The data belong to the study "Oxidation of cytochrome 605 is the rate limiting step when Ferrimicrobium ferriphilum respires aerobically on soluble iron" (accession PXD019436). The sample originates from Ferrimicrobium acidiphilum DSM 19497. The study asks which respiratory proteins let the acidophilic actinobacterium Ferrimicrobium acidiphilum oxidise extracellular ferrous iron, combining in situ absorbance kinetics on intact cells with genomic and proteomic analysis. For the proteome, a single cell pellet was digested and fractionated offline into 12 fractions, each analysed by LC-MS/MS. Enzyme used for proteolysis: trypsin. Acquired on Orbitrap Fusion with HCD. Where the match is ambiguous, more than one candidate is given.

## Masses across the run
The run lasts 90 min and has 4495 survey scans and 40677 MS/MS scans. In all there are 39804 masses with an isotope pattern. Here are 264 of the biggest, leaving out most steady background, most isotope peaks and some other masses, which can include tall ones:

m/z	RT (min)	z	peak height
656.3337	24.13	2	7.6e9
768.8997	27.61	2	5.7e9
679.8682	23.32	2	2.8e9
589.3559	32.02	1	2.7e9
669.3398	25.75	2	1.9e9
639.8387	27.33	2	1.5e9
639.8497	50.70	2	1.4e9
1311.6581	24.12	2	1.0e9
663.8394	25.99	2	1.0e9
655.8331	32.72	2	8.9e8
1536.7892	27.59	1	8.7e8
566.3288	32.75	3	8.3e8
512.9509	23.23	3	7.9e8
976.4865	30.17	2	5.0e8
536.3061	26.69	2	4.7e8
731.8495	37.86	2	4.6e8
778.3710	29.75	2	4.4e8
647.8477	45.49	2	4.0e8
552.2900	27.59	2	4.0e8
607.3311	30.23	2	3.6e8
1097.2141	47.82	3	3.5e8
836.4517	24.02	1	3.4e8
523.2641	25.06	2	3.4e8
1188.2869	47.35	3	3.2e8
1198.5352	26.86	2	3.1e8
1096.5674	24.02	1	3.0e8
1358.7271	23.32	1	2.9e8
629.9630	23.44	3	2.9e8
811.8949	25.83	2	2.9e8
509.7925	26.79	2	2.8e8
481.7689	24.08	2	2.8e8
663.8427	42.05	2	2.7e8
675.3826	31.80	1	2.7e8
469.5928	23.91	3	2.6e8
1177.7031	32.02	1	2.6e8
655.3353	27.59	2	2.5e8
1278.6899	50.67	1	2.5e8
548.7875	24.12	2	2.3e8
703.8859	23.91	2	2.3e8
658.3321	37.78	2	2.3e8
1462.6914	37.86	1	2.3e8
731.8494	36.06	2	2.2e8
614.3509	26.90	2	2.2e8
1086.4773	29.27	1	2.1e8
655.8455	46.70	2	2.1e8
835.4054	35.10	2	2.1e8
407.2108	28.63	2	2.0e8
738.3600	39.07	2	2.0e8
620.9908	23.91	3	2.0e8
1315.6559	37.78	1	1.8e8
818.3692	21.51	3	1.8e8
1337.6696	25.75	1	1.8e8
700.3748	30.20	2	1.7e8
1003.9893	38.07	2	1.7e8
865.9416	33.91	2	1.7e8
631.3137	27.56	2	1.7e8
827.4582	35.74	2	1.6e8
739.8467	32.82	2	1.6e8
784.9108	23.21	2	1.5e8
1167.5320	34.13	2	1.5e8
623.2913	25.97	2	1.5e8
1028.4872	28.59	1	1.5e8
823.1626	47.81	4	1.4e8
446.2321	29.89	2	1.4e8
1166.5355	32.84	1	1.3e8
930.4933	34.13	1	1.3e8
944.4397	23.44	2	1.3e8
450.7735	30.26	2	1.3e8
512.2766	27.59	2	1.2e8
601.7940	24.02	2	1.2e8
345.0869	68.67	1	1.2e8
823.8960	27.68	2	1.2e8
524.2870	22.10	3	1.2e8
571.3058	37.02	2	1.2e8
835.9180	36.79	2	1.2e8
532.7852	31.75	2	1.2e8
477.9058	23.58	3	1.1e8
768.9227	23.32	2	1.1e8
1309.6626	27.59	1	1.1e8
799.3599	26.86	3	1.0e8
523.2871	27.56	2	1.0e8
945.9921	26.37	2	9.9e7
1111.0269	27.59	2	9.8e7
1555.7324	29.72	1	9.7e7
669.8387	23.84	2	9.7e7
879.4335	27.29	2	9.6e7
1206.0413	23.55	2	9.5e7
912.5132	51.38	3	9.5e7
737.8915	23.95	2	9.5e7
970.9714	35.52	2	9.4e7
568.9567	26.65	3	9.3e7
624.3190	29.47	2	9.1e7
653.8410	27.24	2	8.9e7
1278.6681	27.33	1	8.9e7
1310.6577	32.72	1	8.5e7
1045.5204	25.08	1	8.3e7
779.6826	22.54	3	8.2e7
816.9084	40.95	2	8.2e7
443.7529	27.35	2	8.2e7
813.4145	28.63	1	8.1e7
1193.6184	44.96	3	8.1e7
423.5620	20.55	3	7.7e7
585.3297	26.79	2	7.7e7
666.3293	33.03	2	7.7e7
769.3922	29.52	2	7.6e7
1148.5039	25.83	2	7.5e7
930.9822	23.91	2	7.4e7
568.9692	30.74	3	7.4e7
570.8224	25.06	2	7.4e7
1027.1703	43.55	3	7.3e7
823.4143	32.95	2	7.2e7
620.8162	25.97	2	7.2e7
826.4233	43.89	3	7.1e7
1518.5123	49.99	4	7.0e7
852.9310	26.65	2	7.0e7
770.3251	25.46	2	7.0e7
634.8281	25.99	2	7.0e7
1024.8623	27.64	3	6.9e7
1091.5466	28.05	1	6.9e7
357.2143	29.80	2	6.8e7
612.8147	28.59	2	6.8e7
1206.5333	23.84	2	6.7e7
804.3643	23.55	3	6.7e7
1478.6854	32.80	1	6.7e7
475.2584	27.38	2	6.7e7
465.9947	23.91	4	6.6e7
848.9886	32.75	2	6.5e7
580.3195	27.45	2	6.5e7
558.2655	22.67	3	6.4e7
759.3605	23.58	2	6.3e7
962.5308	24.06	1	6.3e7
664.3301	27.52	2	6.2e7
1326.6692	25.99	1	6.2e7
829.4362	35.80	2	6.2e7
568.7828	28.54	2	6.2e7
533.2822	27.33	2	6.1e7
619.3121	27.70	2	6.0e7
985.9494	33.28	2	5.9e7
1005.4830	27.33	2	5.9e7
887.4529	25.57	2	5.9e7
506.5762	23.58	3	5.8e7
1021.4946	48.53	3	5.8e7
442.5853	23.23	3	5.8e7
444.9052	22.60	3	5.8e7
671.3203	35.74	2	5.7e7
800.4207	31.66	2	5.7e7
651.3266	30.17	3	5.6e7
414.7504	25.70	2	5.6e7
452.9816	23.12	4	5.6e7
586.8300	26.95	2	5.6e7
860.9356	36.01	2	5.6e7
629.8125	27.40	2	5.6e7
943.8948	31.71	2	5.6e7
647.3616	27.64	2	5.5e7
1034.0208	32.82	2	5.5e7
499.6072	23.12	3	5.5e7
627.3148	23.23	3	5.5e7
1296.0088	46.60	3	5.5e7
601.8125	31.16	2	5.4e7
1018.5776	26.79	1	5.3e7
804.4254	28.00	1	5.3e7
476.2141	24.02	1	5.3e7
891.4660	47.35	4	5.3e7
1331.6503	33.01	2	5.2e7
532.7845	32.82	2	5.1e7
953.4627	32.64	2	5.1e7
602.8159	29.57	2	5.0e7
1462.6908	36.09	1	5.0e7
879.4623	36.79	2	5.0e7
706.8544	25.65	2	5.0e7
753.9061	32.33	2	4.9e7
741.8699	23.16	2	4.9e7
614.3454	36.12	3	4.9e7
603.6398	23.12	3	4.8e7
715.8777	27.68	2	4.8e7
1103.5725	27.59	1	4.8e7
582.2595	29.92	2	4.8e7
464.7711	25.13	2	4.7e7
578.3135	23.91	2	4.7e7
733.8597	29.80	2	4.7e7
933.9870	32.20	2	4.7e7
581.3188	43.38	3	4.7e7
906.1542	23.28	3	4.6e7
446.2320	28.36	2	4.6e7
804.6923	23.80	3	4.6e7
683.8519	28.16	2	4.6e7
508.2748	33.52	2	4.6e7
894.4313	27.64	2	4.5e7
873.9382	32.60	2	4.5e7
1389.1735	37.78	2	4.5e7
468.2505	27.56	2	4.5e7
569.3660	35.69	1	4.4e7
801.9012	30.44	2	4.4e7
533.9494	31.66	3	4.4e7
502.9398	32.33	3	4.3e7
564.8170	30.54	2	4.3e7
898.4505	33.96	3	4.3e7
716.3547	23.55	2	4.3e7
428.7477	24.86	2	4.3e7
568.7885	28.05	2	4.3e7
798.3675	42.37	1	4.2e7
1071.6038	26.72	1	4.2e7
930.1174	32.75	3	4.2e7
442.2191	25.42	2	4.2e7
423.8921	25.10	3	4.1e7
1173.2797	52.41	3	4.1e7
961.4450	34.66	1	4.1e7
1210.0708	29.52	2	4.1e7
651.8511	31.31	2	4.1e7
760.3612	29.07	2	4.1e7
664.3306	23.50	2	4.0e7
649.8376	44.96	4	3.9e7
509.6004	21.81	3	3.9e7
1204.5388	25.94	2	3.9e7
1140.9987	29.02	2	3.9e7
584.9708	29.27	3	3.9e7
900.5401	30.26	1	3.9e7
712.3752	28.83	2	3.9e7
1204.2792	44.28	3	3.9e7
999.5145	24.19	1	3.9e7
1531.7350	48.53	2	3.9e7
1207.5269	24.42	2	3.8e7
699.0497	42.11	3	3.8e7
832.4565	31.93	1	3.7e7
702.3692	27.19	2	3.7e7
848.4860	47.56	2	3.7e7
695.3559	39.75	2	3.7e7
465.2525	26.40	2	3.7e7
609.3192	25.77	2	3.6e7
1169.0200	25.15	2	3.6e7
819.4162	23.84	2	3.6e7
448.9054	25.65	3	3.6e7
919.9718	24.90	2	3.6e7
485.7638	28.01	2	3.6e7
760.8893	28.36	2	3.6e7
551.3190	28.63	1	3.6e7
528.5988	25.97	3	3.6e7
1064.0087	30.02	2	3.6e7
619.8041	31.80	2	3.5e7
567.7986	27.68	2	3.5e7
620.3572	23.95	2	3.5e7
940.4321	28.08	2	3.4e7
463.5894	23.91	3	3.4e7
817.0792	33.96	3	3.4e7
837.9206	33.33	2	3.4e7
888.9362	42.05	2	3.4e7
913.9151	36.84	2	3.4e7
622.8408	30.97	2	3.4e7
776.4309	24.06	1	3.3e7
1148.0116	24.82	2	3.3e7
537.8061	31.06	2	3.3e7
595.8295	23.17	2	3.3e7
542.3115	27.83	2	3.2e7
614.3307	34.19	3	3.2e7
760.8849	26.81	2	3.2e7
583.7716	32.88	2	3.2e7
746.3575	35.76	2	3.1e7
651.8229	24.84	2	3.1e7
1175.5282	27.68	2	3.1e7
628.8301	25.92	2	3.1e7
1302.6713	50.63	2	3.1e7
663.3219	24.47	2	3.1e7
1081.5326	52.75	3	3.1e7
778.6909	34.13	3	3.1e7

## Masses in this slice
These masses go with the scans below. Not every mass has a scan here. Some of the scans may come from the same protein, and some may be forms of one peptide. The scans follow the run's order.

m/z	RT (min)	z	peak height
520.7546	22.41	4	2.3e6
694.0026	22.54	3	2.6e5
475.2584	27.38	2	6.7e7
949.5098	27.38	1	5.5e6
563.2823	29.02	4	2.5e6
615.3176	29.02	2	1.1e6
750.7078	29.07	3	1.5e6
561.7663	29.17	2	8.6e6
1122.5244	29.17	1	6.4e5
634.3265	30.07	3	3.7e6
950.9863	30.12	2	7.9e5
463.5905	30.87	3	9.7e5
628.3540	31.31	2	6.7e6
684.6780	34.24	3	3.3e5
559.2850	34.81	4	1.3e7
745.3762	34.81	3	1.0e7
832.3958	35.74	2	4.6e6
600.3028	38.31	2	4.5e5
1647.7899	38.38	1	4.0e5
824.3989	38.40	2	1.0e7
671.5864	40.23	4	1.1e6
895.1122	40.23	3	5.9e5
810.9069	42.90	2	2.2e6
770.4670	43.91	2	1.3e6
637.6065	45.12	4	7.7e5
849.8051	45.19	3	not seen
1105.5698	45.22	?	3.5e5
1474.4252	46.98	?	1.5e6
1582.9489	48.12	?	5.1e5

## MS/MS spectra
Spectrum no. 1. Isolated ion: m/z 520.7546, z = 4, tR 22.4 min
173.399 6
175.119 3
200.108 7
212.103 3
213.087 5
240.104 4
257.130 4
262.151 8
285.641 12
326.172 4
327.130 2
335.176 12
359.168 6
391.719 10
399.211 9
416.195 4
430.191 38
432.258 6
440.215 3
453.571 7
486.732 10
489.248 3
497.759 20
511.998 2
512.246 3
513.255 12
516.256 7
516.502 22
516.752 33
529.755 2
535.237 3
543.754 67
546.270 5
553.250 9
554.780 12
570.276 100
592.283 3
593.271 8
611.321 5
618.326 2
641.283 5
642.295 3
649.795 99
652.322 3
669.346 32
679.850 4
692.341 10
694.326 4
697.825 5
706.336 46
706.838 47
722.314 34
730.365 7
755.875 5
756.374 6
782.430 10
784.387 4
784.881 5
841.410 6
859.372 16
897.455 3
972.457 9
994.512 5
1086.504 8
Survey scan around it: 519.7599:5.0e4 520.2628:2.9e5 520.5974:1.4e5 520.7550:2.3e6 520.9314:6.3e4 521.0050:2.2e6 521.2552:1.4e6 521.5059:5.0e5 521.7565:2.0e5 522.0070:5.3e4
Candidates: {"RSDAYEHINPDLVGNHSR": "99%"}
From: Citramalate synthase (leuA2, A0A0D8FW24)
Assignments:
173.399 6 n/a
175.119 3 y1
200.108 7 y3²⁺
212.103 3 internal-NP
213.087 5 internal-PD
240.104 4 n/a
257.130 4 y4²⁺
262.151 8 y2
285.641 12 y5²⁺
326.172 4 y6-H2O²⁺
327.130 2 internal-NPD
335.176 12 y6²⁺
359.168 6 b3
391.719 10 y7²⁺
399.211 9 y3
416.195 4 n/a
430.191 38 b7²⁺
432.258 6 n/a
440.215 3 internal-INPD
453.571 7 y12³⁺
486.732 10 b8²⁺
489.248 3 y9-NH3²⁺
497.759 20 y9²⁺
511.998 2 n/a
512.246 3 n/a
513.255 12 y4
516.256 7 p-H2O⁴⁺
516.502 22 p-NH3⁴⁺
516.752 33 p-NH3⁴⁺ M+1
529.755 2 n/a
535.237 3 b9-NH3²⁺
543.754 67 b9²⁺
546.270 5 y10-NH3²⁺
553.250 9 y5-NH3
554.780 12 y10²⁺
570.276 100 y5
592.283 3 b10²⁺
593.271 8 b5
611.321 5 y11²⁺
618.326 2 n/a
641.283 5 b11-NH3²⁺
642.295 3 n/a
649.795 99 b11²⁺
652.322 3 y6-NH3
669.346 32 y6
679.850 4 y12²⁺
692.341 10 n/a
694.326 4 n/a
697.825 5 b12-NH3²⁺
706.336 46 b12²⁺
706.838 47 b12²⁺ M+1
722.314 34 b6
730.365 7 n/a
755.875 5 b13²⁺
756.374 6 b13²⁺ M+1
782.430 10 y7
784.387 4 b14²⁺
784.881 5 b14²⁺ M+1
841.410 6 b15²⁺
859.372 16 b7
897.455 3 y8
972.457 9 b8
994.512 5 y9
1086.504 8 b9

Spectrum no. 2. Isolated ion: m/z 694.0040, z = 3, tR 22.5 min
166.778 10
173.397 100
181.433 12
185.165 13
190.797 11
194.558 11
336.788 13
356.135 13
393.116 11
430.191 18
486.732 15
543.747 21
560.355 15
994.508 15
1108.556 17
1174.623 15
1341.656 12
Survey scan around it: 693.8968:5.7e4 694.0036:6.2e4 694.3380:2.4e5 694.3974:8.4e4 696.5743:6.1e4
The same neutral mass as scan 1, in a different charge state and at about the same time. Shared peaks include that scan's b7²⁺, b8²⁺, b9²⁺ and y9.
Candidates: {"RSDAYEHINPDLVGNHSR": "60%"}
From: Citramalate synthase (leuA2, A0A0D8FW24), if the peptide is right
Assignments:
166.778 10 n/a
173.397 100 n/a
181.433 12 n/a
185.165 13 n/a
190.797 11 n/a
194.558 11 n/a
336.788 13 n/a
356.135 13 n/a
393.116 11 n/a
430.191 18 b7²⁺
486.732 15 b8²⁺
543.747 21 b9²⁺
560.355 15 n/a
994.508 15 y9
1108.556 17 y10
1174.623 15 n/a
1341.656 12 y12-NH3

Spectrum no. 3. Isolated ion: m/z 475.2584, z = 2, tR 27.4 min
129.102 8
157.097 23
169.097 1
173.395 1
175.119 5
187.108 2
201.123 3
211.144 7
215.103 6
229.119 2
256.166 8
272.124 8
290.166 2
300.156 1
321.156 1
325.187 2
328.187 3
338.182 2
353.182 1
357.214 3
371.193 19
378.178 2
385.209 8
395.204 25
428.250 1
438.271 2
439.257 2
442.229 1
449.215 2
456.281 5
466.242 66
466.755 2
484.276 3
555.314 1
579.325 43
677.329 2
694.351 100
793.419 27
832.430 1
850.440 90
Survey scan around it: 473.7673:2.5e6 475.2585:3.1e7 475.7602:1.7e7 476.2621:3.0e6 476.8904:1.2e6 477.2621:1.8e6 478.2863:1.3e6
Candidates: {"VGVDIAGYR": "99%"}
From: RNA-binding protein KhpB (khpB, A0A0D8FT43)
Assignments:
129.102 8 a2
157.097 23 b2
169.097 1 n/a
173.395 1 n/a
175.119 5 y1
187.108 2 internal-VD-CO
201.123 3 internal-DI-CO
211.144 7 n/a
215.103 6 internal-VD
229.119 2 internal-DI
256.166 8 b3
272.124 8 internal-GVD
290.166 2 y5²⁺
300.156 1 internal-DIA
321.156 1 y2-NH3
325.187 2 n/a
328.187 3 internal-VDI
338.182 2 y2
353.182 1 b4-H2O
357.214 3 n/a
371.193 19 b4
378.178 2 y3-NH3
385.209 8 internal-GVDI
395.204 25 y3
428.250 1 n/a
438.271 2 n/a
439.257 2 n/a
442.229 1 n/a
449.215 2 y4-NH3
456.281 5 a5
466.242 66 y4
466.755 2 n/a
484.276 3 b5
555.314 1 b6
579.325 43 y5
677.329 2 y6-NH3
694.351 100 y6
793.419 27 y7
832.430 1 y8-H2O
850.440 90 y8

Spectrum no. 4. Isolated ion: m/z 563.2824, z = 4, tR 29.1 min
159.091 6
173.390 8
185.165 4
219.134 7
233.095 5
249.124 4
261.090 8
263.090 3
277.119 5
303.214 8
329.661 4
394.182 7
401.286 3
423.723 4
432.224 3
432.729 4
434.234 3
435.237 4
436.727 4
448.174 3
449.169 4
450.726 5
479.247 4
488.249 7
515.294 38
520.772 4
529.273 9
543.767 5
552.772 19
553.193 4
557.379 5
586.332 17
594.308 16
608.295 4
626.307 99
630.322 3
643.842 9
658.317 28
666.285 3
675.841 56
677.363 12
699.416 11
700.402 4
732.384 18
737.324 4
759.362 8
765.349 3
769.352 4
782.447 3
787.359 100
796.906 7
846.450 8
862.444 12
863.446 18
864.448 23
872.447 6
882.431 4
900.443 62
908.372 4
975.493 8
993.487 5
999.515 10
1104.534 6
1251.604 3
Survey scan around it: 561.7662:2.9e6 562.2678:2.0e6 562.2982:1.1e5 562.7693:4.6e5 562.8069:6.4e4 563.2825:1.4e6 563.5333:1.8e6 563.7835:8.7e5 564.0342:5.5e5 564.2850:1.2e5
Candidates: {"VRESGEELVFEEM[Oxidation]LAPDRK": "99%"}
From: RNA-binding protein KhpB (khpB, A0A0D8FT43)
Assignments:
159.091 6 n/a
173.390 8 n/a
185.165 4 n/a
219.134 7 n/a
233.095 5 n/a
249.124 4 internal-FE-CO
261.090 8 n/a
263.090 3 n/a
277.119 5 internal-FE
303.214 8 y2
329.661 4 b6²⁺
394.182 7 b7²⁺
401.286 3 n/a
423.723 4 n/a
432.224 3 n/a
432.729 4 n/a
434.234 3 n/a
435.237 4 n/a
436.727 4 n/a
448.174 3 n/a
449.169 4 n/a
450.726 5 b8²⁺
479.247 4 y8-H2O²⁺
488.249 7 y8²⁺
515.294 38 y4
520.772 4 y9-CH4SO²⁺
529.273 9 b5
543.767 5 y9-H2O²⁺
552.772 19 y9²⁺
553.193 4 internal-FEEM[Oxidation]
557.379 5 n/a
586.332 17 y5
594.308 16 y10-CH4SO²⁺
608.295 4 n/a
626.307 99 y10²⁺
630.322 3 a6
643.842 9 y11-CH4SO²⁺
658.317 28 b6
666.285 3 n/a
675.841 56 y11²⁺
677.363 12 n/a
699.416 11 y6
700.402 4 n/a
732.384 18 y12²⁺
737.324 4 n/a
759.362 8 a7
765.349 3 n/a
769.352 4 b7-H2O
782.447 3 n/a
787.359 100 b7
796.906 7 y13²⁺
846.450 8 y7
862.444 12 n/a
863.446 18 n/a
864.448 23 n/a
872.447 6 a8
882.431 4 b8-H2O
900.443 62 b8
908.372 4 n/a
975.493 8 y8
993.487 5 n/a
999.515 10 b9
1104.534 6 y9
1251.604 3 y10

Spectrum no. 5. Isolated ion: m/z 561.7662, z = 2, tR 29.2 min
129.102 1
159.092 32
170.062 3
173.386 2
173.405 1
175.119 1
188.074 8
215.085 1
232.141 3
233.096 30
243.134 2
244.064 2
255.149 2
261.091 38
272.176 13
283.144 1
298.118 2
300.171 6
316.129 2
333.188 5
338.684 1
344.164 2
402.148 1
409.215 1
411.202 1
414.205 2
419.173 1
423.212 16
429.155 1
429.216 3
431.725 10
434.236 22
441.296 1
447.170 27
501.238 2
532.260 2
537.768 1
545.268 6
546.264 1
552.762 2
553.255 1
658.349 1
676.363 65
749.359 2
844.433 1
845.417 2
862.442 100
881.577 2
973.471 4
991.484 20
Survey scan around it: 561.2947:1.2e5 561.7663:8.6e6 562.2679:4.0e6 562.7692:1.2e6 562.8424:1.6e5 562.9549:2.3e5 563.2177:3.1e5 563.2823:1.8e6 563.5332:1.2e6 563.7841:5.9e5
Candidates: {"MEWIETTGR": "99%"}
From: RNA-binding protein KhpB (khpB, A0A0D8FT43)
Assignments:
129.102 1 n/a
159.092 32 imm. W
170.062 3 n/a
173.386 2 n/a
173.405 1 n/a
175.119 1 y1
188.074 8 n/a
215.085 1 n/a
232.141 3 y2
233.096 30 a2
243.134 2 internal-IE
244.064 2 n/a
255.149 2 n/a
261.091 38 b2
272.176 13 internal-WI-CO
283.144 1 n/a
298.118 2 internal-EW-H2O
300.171 6 internal-WI
316.129 2 internal-EW
333.188 5 y3
338.684 1 y6²⁺
344.164 2 n/a
402.148 1 n/a
409.215 1 n/a
411.202 1 internal-EWI-H2O
414.205 2 n/a
419.173 1 a3
423.212 16 y7-NH3²⁺
429.155 1 b3-H2O
429.216 3 internal-EWI
431.725 10 y7²⁺
434.236 22 y4
441.296 1 n/a
447.170 27 b3
501.238 2 n/a
532.260 2 n/a
537.768 1 n/a
545.268 6 y5-H2O
546.264 1 n/a
552.762 2 p-H2O²⁺
553.255 1 p-NH3²⁺
658.349 1 y6-H2O
676.363 65 y6
749.359 2 n/a
844.433 1 y7-H2O
845.417 2 y7-NH3
862.442 100 y7
881.577 2 n/a
973.471 4 y8-H2O
991.484 20 y8

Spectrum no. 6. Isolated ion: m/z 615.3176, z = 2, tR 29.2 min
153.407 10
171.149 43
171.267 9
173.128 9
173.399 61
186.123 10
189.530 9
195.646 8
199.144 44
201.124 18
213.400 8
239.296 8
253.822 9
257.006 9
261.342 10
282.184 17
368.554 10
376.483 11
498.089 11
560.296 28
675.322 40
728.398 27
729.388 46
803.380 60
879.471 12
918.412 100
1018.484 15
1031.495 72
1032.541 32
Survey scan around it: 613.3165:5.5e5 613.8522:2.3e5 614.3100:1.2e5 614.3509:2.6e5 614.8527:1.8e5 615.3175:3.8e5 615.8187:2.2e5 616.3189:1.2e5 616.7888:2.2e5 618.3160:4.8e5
Candidates: not identified

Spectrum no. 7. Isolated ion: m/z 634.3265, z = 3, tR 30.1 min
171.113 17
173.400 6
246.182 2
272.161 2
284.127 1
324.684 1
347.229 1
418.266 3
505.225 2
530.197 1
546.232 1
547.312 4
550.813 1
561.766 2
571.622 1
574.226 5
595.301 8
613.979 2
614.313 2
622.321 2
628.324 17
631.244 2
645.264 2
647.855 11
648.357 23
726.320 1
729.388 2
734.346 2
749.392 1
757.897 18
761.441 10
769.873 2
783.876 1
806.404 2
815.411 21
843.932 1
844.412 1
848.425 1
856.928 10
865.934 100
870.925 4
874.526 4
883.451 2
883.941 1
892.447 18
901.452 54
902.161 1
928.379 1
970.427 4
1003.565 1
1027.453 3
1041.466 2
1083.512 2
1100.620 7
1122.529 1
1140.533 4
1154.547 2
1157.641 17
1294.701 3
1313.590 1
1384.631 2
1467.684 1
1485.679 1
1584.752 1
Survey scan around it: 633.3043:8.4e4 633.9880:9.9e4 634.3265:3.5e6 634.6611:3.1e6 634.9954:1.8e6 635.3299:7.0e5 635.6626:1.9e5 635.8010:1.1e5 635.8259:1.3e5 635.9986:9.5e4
Candidates: {"VATDGYHGPELLTEATVK": "99%"}
From: Citramalate synthase (leuA2, A0A0D8FW24)
Assignments:
171.113 17 b2
173.400 6 n/a
246.182 2 y2
272.161 2 b3
284.127 1 internal-GPE
324.684 1 y6²⁺
347.229 1 y3
418.266 3 y4
505.225 2 b10-H2O²⁺
530.197 1 n/a
546.232 1 n/a
547.312 4 y5
550.813 1 y10²⁺
561.766 2 b11-H2O²⁺
571.622 1 n/a
574.226 5 n/a
595.301 8 n/a
613.979 2 n/a
614.313 2 n/a
622.321 2 n/a
628.324 17 p-H2O³⁺
631.244 2 n/a
645.264 2 n/a
647.855 11 y12²⁺
648.357 23 y6
726.320 1 b7-H2O
729.388 2 y13²⁺
734.346 2 n/a
749.392 1 n/a
757.897 18 y14²⁺
761.441 10 y7
769.873 2 n/a
783.876 1 n/a
806.404 2 y15-H2O²⁺
815.411 21 y15²⁺
843.932 1 n/a
844.412 1 n/a
848.425 1 n/a
856.928 10 y16-H2O²⁺
865.934 100 y16²⁺
870.925 4 n/a
874.526 4 y8
883.451 2 n/a
883.941 1 n/a
892.447 18 y17-H2O²⁺
901.452 54 y17²⁺
902.161 1 n/a
928.379 1 n/a
970.427 4 n/a
1003.565 1 y9
1027.453 3 b10
1041.466 2 n/a
1083.512 2 n/a
1100.620 7 y10
1122.529 1 b11-H2O
1140.533 4 b11
1154.547 2 n/a
1157.641 17 y11
1294.701 3 y12
1313.590 1 n/a
1384.631 2 n/a
1467.684 1 n/a
1485.679 1 n/a
1584.752 1 n/a

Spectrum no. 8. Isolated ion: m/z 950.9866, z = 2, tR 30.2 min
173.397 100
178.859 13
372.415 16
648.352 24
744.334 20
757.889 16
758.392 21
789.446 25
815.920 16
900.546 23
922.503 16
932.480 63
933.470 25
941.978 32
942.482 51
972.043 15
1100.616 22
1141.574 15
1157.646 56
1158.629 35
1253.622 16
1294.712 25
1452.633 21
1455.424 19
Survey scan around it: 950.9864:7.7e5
Same neutral mass as scan 7, at another charge and at about the same time. The peaks in common include that scan's y6, y10, y11, y12 and y14²⁺.
Candidates: {"VATDGYHGPELLTEATVK": "90%"}
From: Citramalate synthase (leuA2, A0A0D8FW24)
Assignments:
173.397 100 n/a
178.859 13 n/a
372.415 16 n/a
648.352 24 y6
744.334 20 b7
757.889 16 y14²⁺
758.392 21 y14²⁺ M+1
789.446 25 n/a
815.920 16 n/a
900.546 23 n/a
922.503 16 n/a
932.480 63 n/a
933.470 25 n/a
941.978 32 p-H2O²⁺
942.482 51 p-NH3²⁺
972.043 15 n/a
1100.616 22 y10
1141.574 15 n/a
1157.646 56 y11
1158.629 35 n/a
1253.622 16 b12
1294.712 25 y12
1452.633 21 n/a
1455.424 19 n/a

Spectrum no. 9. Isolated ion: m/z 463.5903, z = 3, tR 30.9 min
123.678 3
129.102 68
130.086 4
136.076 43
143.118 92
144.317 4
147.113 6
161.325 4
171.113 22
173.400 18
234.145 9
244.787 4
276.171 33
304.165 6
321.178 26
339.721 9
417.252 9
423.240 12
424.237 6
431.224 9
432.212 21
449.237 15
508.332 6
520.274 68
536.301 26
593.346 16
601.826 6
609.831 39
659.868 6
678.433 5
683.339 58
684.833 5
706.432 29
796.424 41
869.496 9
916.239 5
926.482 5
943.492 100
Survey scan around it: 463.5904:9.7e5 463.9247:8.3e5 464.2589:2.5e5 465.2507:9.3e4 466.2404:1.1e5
Candidates: {"AVFKFLYAQSSK": "99%"}
From: Bacterial extracellular solute-binding protein (FEAC_02050, A0A0D8FX36)
Assignments:
123.678 3 n/a
129.102 68 y1-H2O
130.086 4 y1-NH3
136.076 43 imm. Y
143.118 92 a2
144.317 4 n/a
147.113 6 y1
161.325 4 n/a
171.113 22 b2
173.400 18 n/a
234.145 9 y2
244.787 4 n/a
276.171 33 internal-FK
304.165 6 n/a
321.178 26 y3
339.721 9 n/a
417.252 9 n/a
423.240 12 internal-FKF
424.237 6 n/a
431.224 9 y4-H2O
432.212 21 y4-NH3
449.237 15 y4
508.332 6 n/a
520.274 68 y5
536.301 26 y9²⁺
593.346 16 b5
601.826 6 n/a
609.831 39 y10²⁺
659.868 6 n/a
678.433 5 a6
683.339 58 y6
684.833 5 n/a
706.432 29 b6
796.424 41 y7
869.496 9 b7
916.239 5 n/a
926.482 5 n/a
943.492 100 y8

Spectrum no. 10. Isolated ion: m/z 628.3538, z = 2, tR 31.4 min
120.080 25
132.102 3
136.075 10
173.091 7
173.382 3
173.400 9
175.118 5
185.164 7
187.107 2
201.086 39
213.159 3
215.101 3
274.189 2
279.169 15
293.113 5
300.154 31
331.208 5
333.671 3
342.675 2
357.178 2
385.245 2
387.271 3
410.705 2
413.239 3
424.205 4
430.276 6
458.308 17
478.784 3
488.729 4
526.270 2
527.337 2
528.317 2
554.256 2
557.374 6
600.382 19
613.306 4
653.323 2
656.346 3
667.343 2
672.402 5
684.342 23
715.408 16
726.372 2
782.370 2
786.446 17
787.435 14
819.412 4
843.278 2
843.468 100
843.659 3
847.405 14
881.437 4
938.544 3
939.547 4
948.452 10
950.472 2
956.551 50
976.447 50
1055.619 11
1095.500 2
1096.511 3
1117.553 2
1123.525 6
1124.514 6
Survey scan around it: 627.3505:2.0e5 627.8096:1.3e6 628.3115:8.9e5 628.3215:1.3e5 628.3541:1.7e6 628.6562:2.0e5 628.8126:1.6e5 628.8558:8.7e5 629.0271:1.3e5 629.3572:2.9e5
Candidates: no reliable match

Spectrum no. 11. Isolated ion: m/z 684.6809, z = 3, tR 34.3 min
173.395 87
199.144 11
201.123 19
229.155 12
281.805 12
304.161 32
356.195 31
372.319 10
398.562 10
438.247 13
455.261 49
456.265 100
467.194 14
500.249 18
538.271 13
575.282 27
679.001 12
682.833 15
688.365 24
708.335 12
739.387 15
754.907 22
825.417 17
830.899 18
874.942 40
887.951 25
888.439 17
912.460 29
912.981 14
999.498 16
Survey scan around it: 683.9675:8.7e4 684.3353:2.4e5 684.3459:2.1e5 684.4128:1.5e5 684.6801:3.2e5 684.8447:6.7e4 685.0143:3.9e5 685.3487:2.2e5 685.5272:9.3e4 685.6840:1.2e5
Candidates: {"DLN[Deamidated]EAKELALEHLGVDER": "85%"}
From: RNA-binding protein KhpB (khpB, A0A0D8FT43)
Assignments:
173.395 87 n/a
199.144 11 n/a
201.123 19 a2
229.155 12 n/a
281.805 12 n/a
304.161 32 y2
356.195 31 n/a
372.319 10 n/a
398.562 10 n/a
438.247 13 n/a
455.261 49 n/a
456.265 100 n/a
467.194 14 n/a
500.249 18 y4-H2O
538.271 13 n/a
575.282 27 y5
679.001 12 p-NH3³⁺
682.833 15 b12²⁺
688.365 24 y6
708.335 12 n/a
739.387 15 b13²⁺
754.907 22 y13²⁺
825.417 17 y7
830.899 18 n/a
874.942 40 b16²⁺
887.951 25 n/a
888.439 17 n/a
912.460 29 y16²⁺
912.981 14 n/a
999.498 16 n/a

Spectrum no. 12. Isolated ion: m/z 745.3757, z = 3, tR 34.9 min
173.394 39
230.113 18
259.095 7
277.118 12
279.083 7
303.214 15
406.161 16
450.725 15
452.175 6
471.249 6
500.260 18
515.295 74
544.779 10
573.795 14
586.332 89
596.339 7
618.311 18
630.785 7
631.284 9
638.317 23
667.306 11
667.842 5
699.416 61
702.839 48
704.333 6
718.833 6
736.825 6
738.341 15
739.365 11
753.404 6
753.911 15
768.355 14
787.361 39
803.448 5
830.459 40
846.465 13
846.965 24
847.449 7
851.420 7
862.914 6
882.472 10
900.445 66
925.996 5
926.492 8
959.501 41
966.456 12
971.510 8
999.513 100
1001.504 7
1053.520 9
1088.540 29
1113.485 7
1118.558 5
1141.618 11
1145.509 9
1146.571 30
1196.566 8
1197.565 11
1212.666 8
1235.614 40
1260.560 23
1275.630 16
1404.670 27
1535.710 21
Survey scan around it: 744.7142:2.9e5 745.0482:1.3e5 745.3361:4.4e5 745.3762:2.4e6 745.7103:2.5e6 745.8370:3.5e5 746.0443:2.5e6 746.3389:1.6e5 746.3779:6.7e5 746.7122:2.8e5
Against scan 4, this peptide measures about 16.00 Da lighter. The peaks in common include that scan's b7, b8, b8²⁺, b9, y2, y4, y5 and y6. Moved by the same mass, divided by the ion's charge: scan 4's y7 to 830.459, y8 to 959.501, y9 to 1088.540, y9²⁺ to 544.779, y10 to 1235.614.
Candidates: {"VRESGEELVFEEMLAPDRK": "99%"}
From: RNA-binding protein KhpB (khpB, A0A0D8FT43)
Assignments:
173.394 39 n/a
230.113 18 n/a
259.095 7 internal-EE
277.118 12 internal-FE
279.083 7 n/a
303.214 15 y2
406.161 16 internal-FEE
450.725 15 b8²⁺
452.175 6 n/a
471.249 6 y8-H2O²⁺
500.260 18 b9²⁺
515.295 74 y4
544.779 10 y9²⁺
573.795 14 b10²⁺
586.332 89 y5
596.339 7 n/a
618.311 18 y10²⁺
630.785 7 n/a
631.284 9 n/a
638.317 23 b11²⁺
667.306 11 n/a
667.842 5 y11²⁺
699.416 61 y6
702.839 48 b12²⁺
704.333 6 n/a
718.833 6 n/a
736.825 6 n/a
738.341 15 n/a
739.365 11 n/a
753.404 6 n/a
753.911 15 n/a
768.355 14 b13²⁺
787.361 39 b7
803.448 5 n/a
830.459 40 y7
846.465 13 n/a
846.965 24 n/a
847.449 7 n/a
851.420 7 b15-H2O²⁺
862.914 6 n/a
882.472 10 n/a
900.445 66 b8
925.996 5 n/a
926.492 8 n/a
959.501 41 y8
966.456 12 b17²⁺
971.510 8 n/a
999.513 100 b9
1001.504 7 n/a
1053.520 9 n/a
1088.540 29 y9
1113.485 7 n/a
1118.558 5 n/a
1141.618 11 n/a
1145.509 9 n/a
1146.571 30 b10
1196.566 8 n/a
1197.565 11 n/a
1212.666 8 n/a
1235.614 40 y10
1260.560 23 n/a
1275.630 16 b11
1404.670 27 b12
1535.710 21 b13

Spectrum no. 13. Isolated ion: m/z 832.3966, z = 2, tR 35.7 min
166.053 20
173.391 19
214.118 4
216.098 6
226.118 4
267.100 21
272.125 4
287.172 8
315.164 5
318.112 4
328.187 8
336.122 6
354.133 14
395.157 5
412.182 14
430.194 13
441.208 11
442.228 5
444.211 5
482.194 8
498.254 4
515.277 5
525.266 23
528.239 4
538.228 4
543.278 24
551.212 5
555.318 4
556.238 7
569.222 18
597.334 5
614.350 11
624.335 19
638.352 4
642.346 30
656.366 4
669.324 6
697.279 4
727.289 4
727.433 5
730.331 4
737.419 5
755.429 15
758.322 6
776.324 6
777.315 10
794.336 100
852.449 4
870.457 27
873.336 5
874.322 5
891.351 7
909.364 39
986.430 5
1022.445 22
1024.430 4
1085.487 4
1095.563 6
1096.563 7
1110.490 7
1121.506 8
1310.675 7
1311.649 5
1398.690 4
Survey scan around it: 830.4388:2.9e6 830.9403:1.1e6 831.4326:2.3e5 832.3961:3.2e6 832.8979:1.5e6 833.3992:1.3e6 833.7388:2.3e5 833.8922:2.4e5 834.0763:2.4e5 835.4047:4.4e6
Candidates: {"SAGVDLVLDPQSQSTM[Oxidation]": "99%"}
From: Bacterial extracellular solute-binding protein (FEAC_02050, A0A0D8FX36)
Assignments:
166.053 20 y1
173.391 19 n/a
214.118 4 n/a
216.098 6 b3
226.118 4 internal-PQ
267.100 21 y2
272.125 4 internal-GVD
287.172 8 a4
315.164 5 b4
318.112 4 n/a
328.187 8 internal-VDL
336.122 6 y3-H2O
354.133 14 y3
395.157 5 n/a
412.182 14 b5-H2O
430.194 13 b5
441.208 11 internal-PQSQ
442.228 5 n/a
444.211 5 n/a
482.194 8 y4
498.254 4 n/a
515.277 5 n/a
525.266 23 b6-H2O
528.239 4 internal-PQSQS
538.228 4 n/a
543.278 24 b6
551.212 5 y5-H2O
555.318 4 n/a
556.238 7 n/a
569.222 18 y5
597.334 5 n/a
614.350 11 a7
624.335 19 b7-H2O
638.352 4 n/a
642.346 30 b7
656.366 4 n/a
669.324 6 n/a
697.279 4 y6
727.289 4 n/a
727.433 5 a8
730.331 4 n/a
737.419 5 b8-H2O
755.429 15 b8
758.322 6 n/a
776.324 6 y7-H2O
777.315 10 y7-NH3
794.336 100 y7
852.449 4 b9-H2O
870.457 27 b9
873.336 5 n/a
874.322 5 n/a
891.351 7 y8-H2O
909.364 39 y8
986.430 5 n/a
1022.445 22 y9
1024.430 4 n/a
1085.487 4 n/a
1095.563 6 b11
1096.563 7 b11 M+1
1110.490 7 n/a
1121.506 8 y10
1310.675 7 n/a
1311.649 5 n/a
1398.690 4 n/a

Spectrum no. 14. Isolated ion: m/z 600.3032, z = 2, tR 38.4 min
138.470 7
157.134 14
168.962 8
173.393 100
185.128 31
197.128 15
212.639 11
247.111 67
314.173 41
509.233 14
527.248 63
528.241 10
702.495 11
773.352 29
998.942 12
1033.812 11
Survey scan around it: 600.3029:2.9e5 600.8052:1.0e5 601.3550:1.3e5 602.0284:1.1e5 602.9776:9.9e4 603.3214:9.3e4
Candidates: {"ALEIPVASGDPM": "90%"}
From: Ycf48-like protein (hcf1364, A0A0D8FQT2)
Assignments:
138.470 7 n/a
157.134 14 a2
168.962 8 n/a
173.393 100 n/a
185.128 31 b2
197.128 15 internal-PV
212.639 11 n/a
247.111 67 y2
314.173 41 b3
509.233 14 n/a
527.248 63 internal-PVASGD
528.241 10 n/a
702.495 11 n/a
773.352 29 y8
998.942 12 n/a
1033.812 11 n/a

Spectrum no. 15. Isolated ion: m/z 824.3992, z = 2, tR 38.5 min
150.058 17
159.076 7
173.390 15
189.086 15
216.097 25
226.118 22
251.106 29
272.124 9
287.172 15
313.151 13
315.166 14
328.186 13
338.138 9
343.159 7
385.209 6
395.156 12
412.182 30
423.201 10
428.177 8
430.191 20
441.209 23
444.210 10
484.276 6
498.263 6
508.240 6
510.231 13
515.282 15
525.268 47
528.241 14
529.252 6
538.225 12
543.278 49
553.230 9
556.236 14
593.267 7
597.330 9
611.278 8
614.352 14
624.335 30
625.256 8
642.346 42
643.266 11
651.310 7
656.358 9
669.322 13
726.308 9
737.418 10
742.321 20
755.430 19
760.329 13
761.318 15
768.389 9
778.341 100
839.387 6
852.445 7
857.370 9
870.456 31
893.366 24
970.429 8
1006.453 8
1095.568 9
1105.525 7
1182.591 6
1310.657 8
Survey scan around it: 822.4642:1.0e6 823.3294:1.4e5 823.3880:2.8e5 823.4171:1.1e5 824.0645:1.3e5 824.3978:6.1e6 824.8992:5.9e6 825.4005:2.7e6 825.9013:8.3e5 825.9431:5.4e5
Compared with scan 13, this peptide measures about 15.99 Da lighter. The peaks in common include that scan's b3, b4, b5, b6, b7, b8, b9 and b11. Shifted by that mass: that scan's y1 to 150.058, y2 to 251.106, y3 to 338.138, y5 to 553.230, y7 to 778.341.
Candidates: {"SAGVDLVLDPQSQSTM": "99%"}
From: Bacterial extracellular solute-binding protein (FEAC_02050, A0A0D8FX36)
Assignments:
150.058 17 y1
159.076 7 b2
173.390 15 n/a
189.086 15 internal-ST
216.097 25 b3
226.118 22 internal-PQ
251.106 29 y2
272.124 9 internal-GVD
287.172 15 a4
313.151 13 internal-PQS
315.166 14 b4
328.186 13 internal-VDL
338.138 9 y3
343.159 7 internal-AGVD
385.209 6 internal-GVDL
395.156 12 n/a
412.182 30 b5-H2O
423.201 10 n/a
428.177 8 internal-DPQS
430.191 20 b5
441.209 23 internal-PQSQ
444.210 10 n/a
484.276 6 n/a
498.263 6 n/a
508.240 6 n/a
510.231 13 n/a
515.282 15 a6
525.268 47 b6-H2O
528.241 14 internal-PQSQS
529.252 6 n/a
538.225 12 n/a
543.278 49 b6
553.230 9 y5
556.236 14 n/a
593.267 7 n/a
597.330 9 n/a
611.278 8 n/a
614.352 14 a7
624.335 30 b7-H2O
625.256 8 n/a
642.346 42 b7
643.266 11 n/a
651.310 7 n/a
656.358 9 n/a
669.322 13 n/a
726.308 9 n/a
737.418 10 b8-H2O
742.321 20 n/a
755.430 19 b8
760.329 13 y7-H2O
761.318 15 y7-NH3
768.389 9 n/a
778.341 100 y7
839.387 6 n/a
852.445 7 b9-H2O
857.370 9 n/a
870.456 31 b9
893.366 24 y8
970.429 8 n/a
1006.453 8 y9
1095.568 9 b11
1105.525 7 y10
1182.591 6 b12
1310.657 8 b13

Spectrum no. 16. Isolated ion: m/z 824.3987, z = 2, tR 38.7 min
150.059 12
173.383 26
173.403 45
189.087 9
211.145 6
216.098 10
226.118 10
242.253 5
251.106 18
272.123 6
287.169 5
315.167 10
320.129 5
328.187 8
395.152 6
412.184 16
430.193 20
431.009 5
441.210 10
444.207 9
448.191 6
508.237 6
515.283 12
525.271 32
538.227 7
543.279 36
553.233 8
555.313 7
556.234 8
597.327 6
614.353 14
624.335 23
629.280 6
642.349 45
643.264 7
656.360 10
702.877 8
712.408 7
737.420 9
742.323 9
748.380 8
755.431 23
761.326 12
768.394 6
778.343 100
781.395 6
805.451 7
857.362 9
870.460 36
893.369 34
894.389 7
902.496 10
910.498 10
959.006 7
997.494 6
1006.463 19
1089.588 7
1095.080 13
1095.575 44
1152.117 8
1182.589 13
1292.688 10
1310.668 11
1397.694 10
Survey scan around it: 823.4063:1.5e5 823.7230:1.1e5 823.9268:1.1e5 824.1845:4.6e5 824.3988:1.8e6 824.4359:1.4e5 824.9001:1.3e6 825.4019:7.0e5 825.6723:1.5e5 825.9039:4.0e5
Same precursor as scan 15 and at about the same time. The peaks in common include scan 15's b12, b13, y1, y2, y5, y7, y8 and y9.
Candidates: {"SAGVDLVLDPQSQSTM": "99%"}
From: Bacterial extracellular solute-binding protein (FEAC_02050, A0A0D8FX36)
Assignments:
150.059 12 y1
173.383 26 n/a
173.403 45 n/a
189.087 9 internal-ST
211.145 6 n/a
216.098 10 b3
226.118 10 internal-PQ
242.253 5 n/a
251.106 18 y2
272.123 6 internal-GVD
287.169 5 n/a
315.167 10 b4
320.129 5 y3-H2O
328.187 8 internal-VDL
395.152 6 n/a
412.184 16 b5-H2O
430.193 20 b5
431.009 5 n/a
441.210 10 internal-PQSQ
444.207 9 n/a
448.191 6 y4-H2O
508.237 6 n/a
515.283 12 a6
525.271 32 b6-H2O
538.227 7 n/a
543.279 36 b6
553.233 8 y5
555.313 7 n/a
556.234 8 n/a
597.327 6 n/a
614.353 14 a7
624.335 23 b7-H2O
629.280 6 n/a
642.349 45 b7
643.264 7 n/a
656.360 10 n/a
702.877 8 n/a
712.408 7 n/a
737.420 9 b8-H2O
742.323 9 n/a
748.380 8 n/a
755.431 23 b8
761.326 12 n/a
768.394 6 n/a
778.343 100 y7
781.395 6 n/a
805.451 7 n/a
857.362 9 n/a
870.460 36 b9
893.369 34 y8
894.389 7 n/a
902.496 10 n/a
910.498 10 n/a
959.006 7 n/a
997.494 6 n/a
1006.463 19 y9
1089.588 7 n/a
1095.080 13 n/a
1095.575 44 b11
1152.117 8 n/a
1182.589 13 b12
1292.688 10 n/a
1310.668 11 b13
1397.694 10 b14

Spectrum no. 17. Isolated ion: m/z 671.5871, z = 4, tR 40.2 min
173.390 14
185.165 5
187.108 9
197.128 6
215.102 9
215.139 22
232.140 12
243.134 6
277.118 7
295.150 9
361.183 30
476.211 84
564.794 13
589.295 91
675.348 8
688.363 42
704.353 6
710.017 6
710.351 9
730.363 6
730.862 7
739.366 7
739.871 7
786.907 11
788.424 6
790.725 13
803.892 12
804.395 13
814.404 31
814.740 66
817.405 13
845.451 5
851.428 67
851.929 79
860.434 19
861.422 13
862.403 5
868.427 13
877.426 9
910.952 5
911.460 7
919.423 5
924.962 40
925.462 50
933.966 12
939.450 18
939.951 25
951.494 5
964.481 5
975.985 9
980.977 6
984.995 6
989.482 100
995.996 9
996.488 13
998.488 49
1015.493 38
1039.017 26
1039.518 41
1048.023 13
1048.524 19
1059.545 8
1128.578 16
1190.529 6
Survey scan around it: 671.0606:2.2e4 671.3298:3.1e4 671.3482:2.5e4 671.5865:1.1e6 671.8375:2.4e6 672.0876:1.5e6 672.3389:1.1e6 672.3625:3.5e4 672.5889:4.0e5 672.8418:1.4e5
Candidates: {"ELALEHLGVDERDIEFEVLDEGR": "99%"}
From: RNA-binding protein KhpB (khpB, A0A0D8FT43)
Assignments:
173.390 14 n/a
185.165 5 n/a
187.108 9 internal-VD-CO
197.128 6 n/a
215.102 9 internal-VD
215.139 22 a2
232.140 12 y2
243.134 6 b2
277.118 7 internal-EF
295.150 9 y5²⁺
361.183 30 y3
476.211 84 y4
564.794 13 n/a
589.295 91 y5
675.348 8 b6-H2O
688.363 42 y6
704.353 6 n/a
710.017 6 y18³⁺
710.351 9 y18³⁺ M+1
730.363 6 b13-H2O²⁺
730.862 7 b13-NH3²⁺
739.366 7 b13²⁺
739.871 7 b13²⁺ M+1
786.907 11 b14-H2O²⁺
788.424 6 b7-H2O
790.725 13 y20³⁺
803.892 12 y13²⁺
804.395 13 y13²⁺ M+1
814.404 31 y21³⁺
814.740 66 y21³⁺ M+1
817.405 13 y7
845.451 5 b8-H2O
851.428 67 b15-H2O²⁺
851.929 79 b15-H2O²⁺ M+1
860.434 19 b15²⁺
861.422 13 n/a
862.403 5 n/a
868.427 13 n/a
877.426 9 n/a
910.952 5 n/a
911.460 7 n/a
919.423 5 n/a
924.962 40 b16-H2O²⁺
925.462 50 b16-H2O²⁺ M+1
933.966 12 b16²⁺
939.450 18 y16²⁺
939.951 25 y16²⁺ M+1
951.494 5 n/a
964.481 5 y8
975.985 9 n/a
980.977 6 n/a
984.995 6 n/a
989.482 100 b17-H2O²⁺
995.996 9 y17²⁺
996.488 13 n/a
998.488 49 b17²⁺
1015.493 38 n/a
1039.017 26 b18-H2O²⁺
1039.518 41 b18-NH3²⁺
1048.023 13 b18²⁺
1048.524 19 b18²⁺ M+1
1059.545 8 b10-H2O
1128.578 16 n/a
1190.529 6 n/a

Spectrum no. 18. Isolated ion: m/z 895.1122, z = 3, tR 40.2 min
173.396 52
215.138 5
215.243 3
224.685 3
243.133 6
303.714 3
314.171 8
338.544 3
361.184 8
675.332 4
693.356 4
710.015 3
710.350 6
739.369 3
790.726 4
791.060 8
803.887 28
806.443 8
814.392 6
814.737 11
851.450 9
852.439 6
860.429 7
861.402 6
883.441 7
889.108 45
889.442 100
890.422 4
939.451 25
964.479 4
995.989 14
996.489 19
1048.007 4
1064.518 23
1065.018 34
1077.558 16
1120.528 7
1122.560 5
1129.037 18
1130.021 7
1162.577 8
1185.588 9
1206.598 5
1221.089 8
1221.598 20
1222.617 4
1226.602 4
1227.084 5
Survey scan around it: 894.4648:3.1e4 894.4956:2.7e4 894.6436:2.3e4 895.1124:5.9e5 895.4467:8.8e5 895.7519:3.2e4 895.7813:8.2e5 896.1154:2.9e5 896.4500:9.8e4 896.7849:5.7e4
Same neutral mass as scan 17, at another charge and at about the same time. The peaks in common include scan 17's b15²⁺, b18²⁺, y3, y8, y13²⁺, y16²⁺, y17²⁺ and y20³⁺.
Candidates: {"ELALEHLGVDERDIEFEVLDEGR": "99%"}
From: RNA-binding protein KhpB (khpB, A0A0D8FT43)
Assignments:
173.396 52 n/a
215.138 5 a2
215.243 3 n/a
224.685 3 n/a
243.133 6 b2
303.714 3 n/a
314.171 8 b3
338.544 3 n/a
361.184 8 y3
675.332 4 n/a
693.356 4 b6
710.015 3 n/a
710.350 6 n/a
739.369 3 b13²⁺
790.726 4 y20³⁺
791.060 8 y20³⁺ M+1
803.887 28 y13²⁺
806.443 8 b7
814.392 6 n/a
814.737 11 n/a
851.450 9 n/a
852.439 6 n/a
860.429 7 b15²⁺
861.402 6 y14²⁺
883.441 7 n/a
889.108 45 p-H2O³⁺
889.442 100 p-NH3³⁺
890.422 4 n/a
939.451 25 y16²⁺
964.479 4 y8
995.989 14 y17²⁺
996.489 19 y17²⁺ M+1
1048.007 4 b18²⁺
1064.518 23 y18²⁺
1065.018 34 y18²⁺ M+1
1077.558 16 b10
1120.528 7 y19-NH3²⁺
1122.560 5 n/a
1129.037 18 y19²⁺
1130.021 7 n/a
1162.577 8 n/a
1185.588 9 y20²⁺
1206.598 5 b11
1221.089 8 y21²⁺
1221.598 20 y21²⁺ M+1
1222.617 4 n/a
1226.602 4 b21²⁺
1227.084 5 n/a

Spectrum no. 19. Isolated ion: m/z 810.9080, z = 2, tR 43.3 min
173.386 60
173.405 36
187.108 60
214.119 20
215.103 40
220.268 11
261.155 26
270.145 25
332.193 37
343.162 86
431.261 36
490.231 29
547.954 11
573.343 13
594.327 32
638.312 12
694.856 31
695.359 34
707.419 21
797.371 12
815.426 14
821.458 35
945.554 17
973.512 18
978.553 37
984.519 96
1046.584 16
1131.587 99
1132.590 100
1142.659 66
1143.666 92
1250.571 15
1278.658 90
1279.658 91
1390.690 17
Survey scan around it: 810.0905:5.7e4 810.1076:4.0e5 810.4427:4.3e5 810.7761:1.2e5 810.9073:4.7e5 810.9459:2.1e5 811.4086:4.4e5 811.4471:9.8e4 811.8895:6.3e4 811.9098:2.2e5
Candidates: {"DVQFFYNLYVANK": "99%"}
From: Bacterial extracellular solute-binding protein (FEAC_02050, A0A0D8FX36)
Assignments:
173.386 60 n/a
173.405 36 n/a
187.108 60 a2
214.119 20 n/a
215.103 40 b2
220.268 11 n/a
261.155 26 y2
270.145 25 n/a
332.193 37 y3
343.162 86 b3
431.261 36 y4
490.231 29 b4
547.954 11 n/a
573.343 13 n/a
594.327 32 y5
638.312 12 n/a
694.856 31 n/a
695.359 34 y11-NH3²⁺
707.419 21 y6
797.371 12 n/a
815.426 14 n/a
821.458 35 y7
945.554 17 n/a
973.512 18 n/a
978.553 37 n/a
984.519 96 y8
1046.584 16 n/a
1131.587 99 y9
1132.590 100 y9 M+1
1142.659 66 n/a
1143.666 92 n/a
1250.571 15 n/a
1278.658 90 y10
1279.658 91 y10 M+1
1390.690 17 n/a

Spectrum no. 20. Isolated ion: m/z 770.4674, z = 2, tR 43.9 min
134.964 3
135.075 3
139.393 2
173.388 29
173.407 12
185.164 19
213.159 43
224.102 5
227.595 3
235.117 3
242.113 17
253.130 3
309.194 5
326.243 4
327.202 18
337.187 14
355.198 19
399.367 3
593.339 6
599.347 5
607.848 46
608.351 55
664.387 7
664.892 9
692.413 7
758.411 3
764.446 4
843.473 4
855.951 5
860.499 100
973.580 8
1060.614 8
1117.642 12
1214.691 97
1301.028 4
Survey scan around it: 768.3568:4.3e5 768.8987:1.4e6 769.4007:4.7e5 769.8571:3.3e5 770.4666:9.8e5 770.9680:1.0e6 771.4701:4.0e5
Candidates: {"VLIPGSLPAVFTGLR": "99%"}
From: Putative aliphatic sulfonates transport permease protein SsuC (ssuC, A0A0D8FUH1)
Assignments:
134.964 3 n/a
135.075 3 n/a
139.393 2 n/a
173.388 29 n/a
173.407 12 n/a
185.164 19 a2
213.159 43 b2
224.102 5 internal-PGS-H2O
227.595 3 n/a
235.117 3 n/a
242.113 17 internal-PGS
253.130 3 n/a
309.194 5 n/a
326.243 4 b3
327.202 18 n/a
337.187 14 n/a
355.198 19 internal-IPGS
399.367 3 n/a
593.339 6 y5
599.347 5 n/a
607.848 46 y12²⁺
608.351 55 y12²⁺ M+1
664.387 7 y13²⁺
664.892 9 y13²⁺ M+1
692.413 7 y6
758.411 3 n/a
764.446 4 n/a
843.473 4 y8-NH3
855.951 5 n/a
860.499 100 y8
973.580 8 y9
1060.614 8 y10
1117.642 12 y11
1214.691 97 y12
1301.028 4 n/a

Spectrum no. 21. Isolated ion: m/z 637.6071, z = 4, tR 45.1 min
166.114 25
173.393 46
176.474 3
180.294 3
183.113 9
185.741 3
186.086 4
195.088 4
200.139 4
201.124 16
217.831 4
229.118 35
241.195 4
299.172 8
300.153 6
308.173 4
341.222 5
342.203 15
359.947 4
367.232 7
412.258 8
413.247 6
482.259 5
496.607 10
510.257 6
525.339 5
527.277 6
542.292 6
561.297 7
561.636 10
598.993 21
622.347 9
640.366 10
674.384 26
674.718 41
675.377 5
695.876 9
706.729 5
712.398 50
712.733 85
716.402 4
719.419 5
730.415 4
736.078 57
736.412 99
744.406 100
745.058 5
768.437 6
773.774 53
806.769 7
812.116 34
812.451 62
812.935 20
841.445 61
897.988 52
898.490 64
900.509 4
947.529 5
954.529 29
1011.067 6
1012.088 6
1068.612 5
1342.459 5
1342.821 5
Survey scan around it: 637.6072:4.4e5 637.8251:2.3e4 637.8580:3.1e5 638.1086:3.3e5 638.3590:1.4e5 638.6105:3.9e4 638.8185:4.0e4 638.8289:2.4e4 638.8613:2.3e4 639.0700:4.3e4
Candidates: {"LDLANLLLGHPFGLEGVVVSGDRR": "99%"}
From: Riboflavin biosynthesis protein (ribF, A0A0D8FWS2)
Assignments:
166.114 25 y2²⁺
173.393 46 n/a
176.474 3 n/a
180.294 3 n/a
183.113 9 n/a
185.741 3 n/a
186.086 4 internal-AN
195.088 4 internal-GH
200.139 4 n/a
201.124 16 a2
217.831 4 n/a
229.118 35 b2
241.195 4 n/a
299.172 8 internal-LAN
300.153 6 n/a
308.173 4 internal-LGH
341.222 5 internal-NLL
342.203 15 b3
359.947 4 n/a
367.232 7 n/a
412.258 8 internal-LANL
413.247 6 n/a
482.259 5 n/a
496.607 10 y14³⁺
510.257 6 b5-NH3
525.339 5 n/a
527.277 6 b5
542.292 6 y15³⁺
561.297 7 y16³⁺
561.636 10 y16³⁺ M+1
598.993 21 y17³⁺
622.347 9 y12²⁺
640.366 10 b6
674.384 26 y19³⁺
674.718 41 y19³⁺ M+1
675.377 5 n/a
695.876 9 y13²⁺
706.729 5 n/a
712.398 50 y20³⁺
712.733 85 y20³⁺ M+1
716.402 4 n/a
719.419 5 n/a
730.415 4 n/a
736.078 57 y21³⁺
736.412 99 y21³⁺ M+1
744.406 100 y14²⁺
745.058 5 n/a
768.437 6 n/a
773.774 53 y22³⁺
806.769 7 n/a
812.116 34 y23³⁺
812.451 62 y23³⁺ M+1
812.935 20 y15²⁺
841.445 61 y16²⁺
897.988 52 y17²⁺
898.490 64 y17²⁺ M+1
900.509 4 n/a
947.529 5 n/a
954.529 29 y18²⁺
1011.067 6 y19²⁺
1012.088 6 n/a
1068.612 5 n/a
1342.459 5 n/a
1342.821 5 n/a

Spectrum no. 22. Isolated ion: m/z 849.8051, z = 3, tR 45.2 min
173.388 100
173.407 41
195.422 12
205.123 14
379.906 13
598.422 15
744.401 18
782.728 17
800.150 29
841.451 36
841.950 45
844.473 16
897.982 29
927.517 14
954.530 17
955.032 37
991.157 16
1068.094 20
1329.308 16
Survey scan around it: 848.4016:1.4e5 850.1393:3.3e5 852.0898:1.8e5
Same neutral mass as scan 21, at another charge and at about the same time. The peaks in common include scan 21's y14²⁺, y16²⁺, y17²⁺ and y18²⁺.
Candidates: {"LDLANLLLGHPFGLEGVVVSGDRR": "60%"}
From: Riboflavin biosynthesis protein (ribF, A0A0D8FWS2), if the peptide is right
Assignments:
173.388 100 n/a
173.407 41 n/a
195.422 12 n/a
205.123 14 n/a
379.906 13 n/a
598.422 15 n/a
744.401 18 y14²⁺
782.728 17 n/a
800.150 29 n/a
841.451 36 y16²⁺
841.950 45 y16²⁺ M+1
844.473 16 n/a
897.982 29 y17²⁺
927.517 14 y9-NH3
954.530 17 y18²⁺
955.032 37 y18²⁺ M+1
991.157 16 n/a
1068.094 20 y20²⁺
1329.308 16 n/a

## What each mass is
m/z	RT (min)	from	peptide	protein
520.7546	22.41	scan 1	RSDAYEHINPDLVGNHSR	leuA2
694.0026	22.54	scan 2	RSDAYEHINPDLVGNHSR (uncertain)	leuA2, if the peptide is right
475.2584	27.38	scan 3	VGVDIAGYR	khpB
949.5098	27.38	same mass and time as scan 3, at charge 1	VGVDIAGYR	khpB
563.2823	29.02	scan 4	VRESGEELVFEEM[Oxidation]LAPDRK	khpB
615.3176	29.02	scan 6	no label	-
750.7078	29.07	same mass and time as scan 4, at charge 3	VRESGEELVFEEM[Oxidation]LAPDRK	khpB
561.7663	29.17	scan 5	MEWIETTGR	khpB
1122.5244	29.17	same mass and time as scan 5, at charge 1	MEWIETTGR	khpB
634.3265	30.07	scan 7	VATDGYHGPELLTEATVK	leuA2
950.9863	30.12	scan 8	VATDGYHGPELLTEATVK	leuA2
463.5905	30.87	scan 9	AVFKFLYAQSSK	Bacterial extracellular solute-binding protein (A0A0D8FX36)
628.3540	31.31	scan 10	no label	-
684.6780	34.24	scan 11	DLN[Deamidated]EAKELALEHLGVDER	khpB
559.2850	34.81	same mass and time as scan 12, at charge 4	VRESGEELVFEEMLAPDRK	khpB
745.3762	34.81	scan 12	VRESGEELVFEEMLAPDRK	khpB
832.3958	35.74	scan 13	SAGVDLVLDPQSQSTM[Oxidation]	Bacterial extracellular solute-binding protein (A0A0D8FX36)
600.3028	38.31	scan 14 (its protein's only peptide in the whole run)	ALEIPVASGDPM	Ycf48-like protein (A0A0D8FQT2) (rests on one peptide)
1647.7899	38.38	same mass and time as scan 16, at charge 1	SAGVDLVLDPQSQSTM	Bacterial extracellular solute-binding protein (A0A0D8FX36)
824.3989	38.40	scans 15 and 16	SAGVDLVLDPQSQSTM	Bacterial extracellular solute-binding protein (A0A0D8FX36)
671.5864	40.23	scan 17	ELALEHLGVDERDIEFEVLDEGR	khpB
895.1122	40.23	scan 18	ELALEHLGVDERDIEFEVLDEGR	khpB
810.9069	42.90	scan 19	DVQFFYNLYVANK	Bacterial extracellular solute-binding protein (A0A0D8FX36)
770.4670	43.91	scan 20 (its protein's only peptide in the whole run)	VLIPGSLPAVFTGLR	ssuC (rests on one peptide)
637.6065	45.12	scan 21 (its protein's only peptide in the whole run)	LDLANLLLGHPFGLEGVVVSGDRR	ribF (rests on one peptide)
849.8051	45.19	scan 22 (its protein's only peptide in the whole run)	LDLANLLLGHPFGLEGVVVSGDRR (uncertain)	ribF, if the peptide is right (rests on one peptide)
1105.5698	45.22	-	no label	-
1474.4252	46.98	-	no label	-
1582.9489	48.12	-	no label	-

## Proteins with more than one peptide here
- Scans 1, 7 and 8: 2 peptides of Citramalate synthase (leuA2, A0A0D8FW24). These scans cover residues 272-289 and 363-380 of its 488 residues. Scan 2 may belong here too.
- Scans 3, 4, 5, 11, 12, 17 and 18: 5 peptides of RNA-binding protein KhpB (khpB, A0A0D8FT43). These scans cover residues 1-38, 203-211 and 229-247 of its 295 residues.
- Scans 9, 13, 15, 16 and 19: 3 peptides of Bacterial extracellular solute-binding protein (FEAC_02050, A0A0D8FX36). These scans cover residues 132-144, 220-231 and 470-485 of its 605 residues.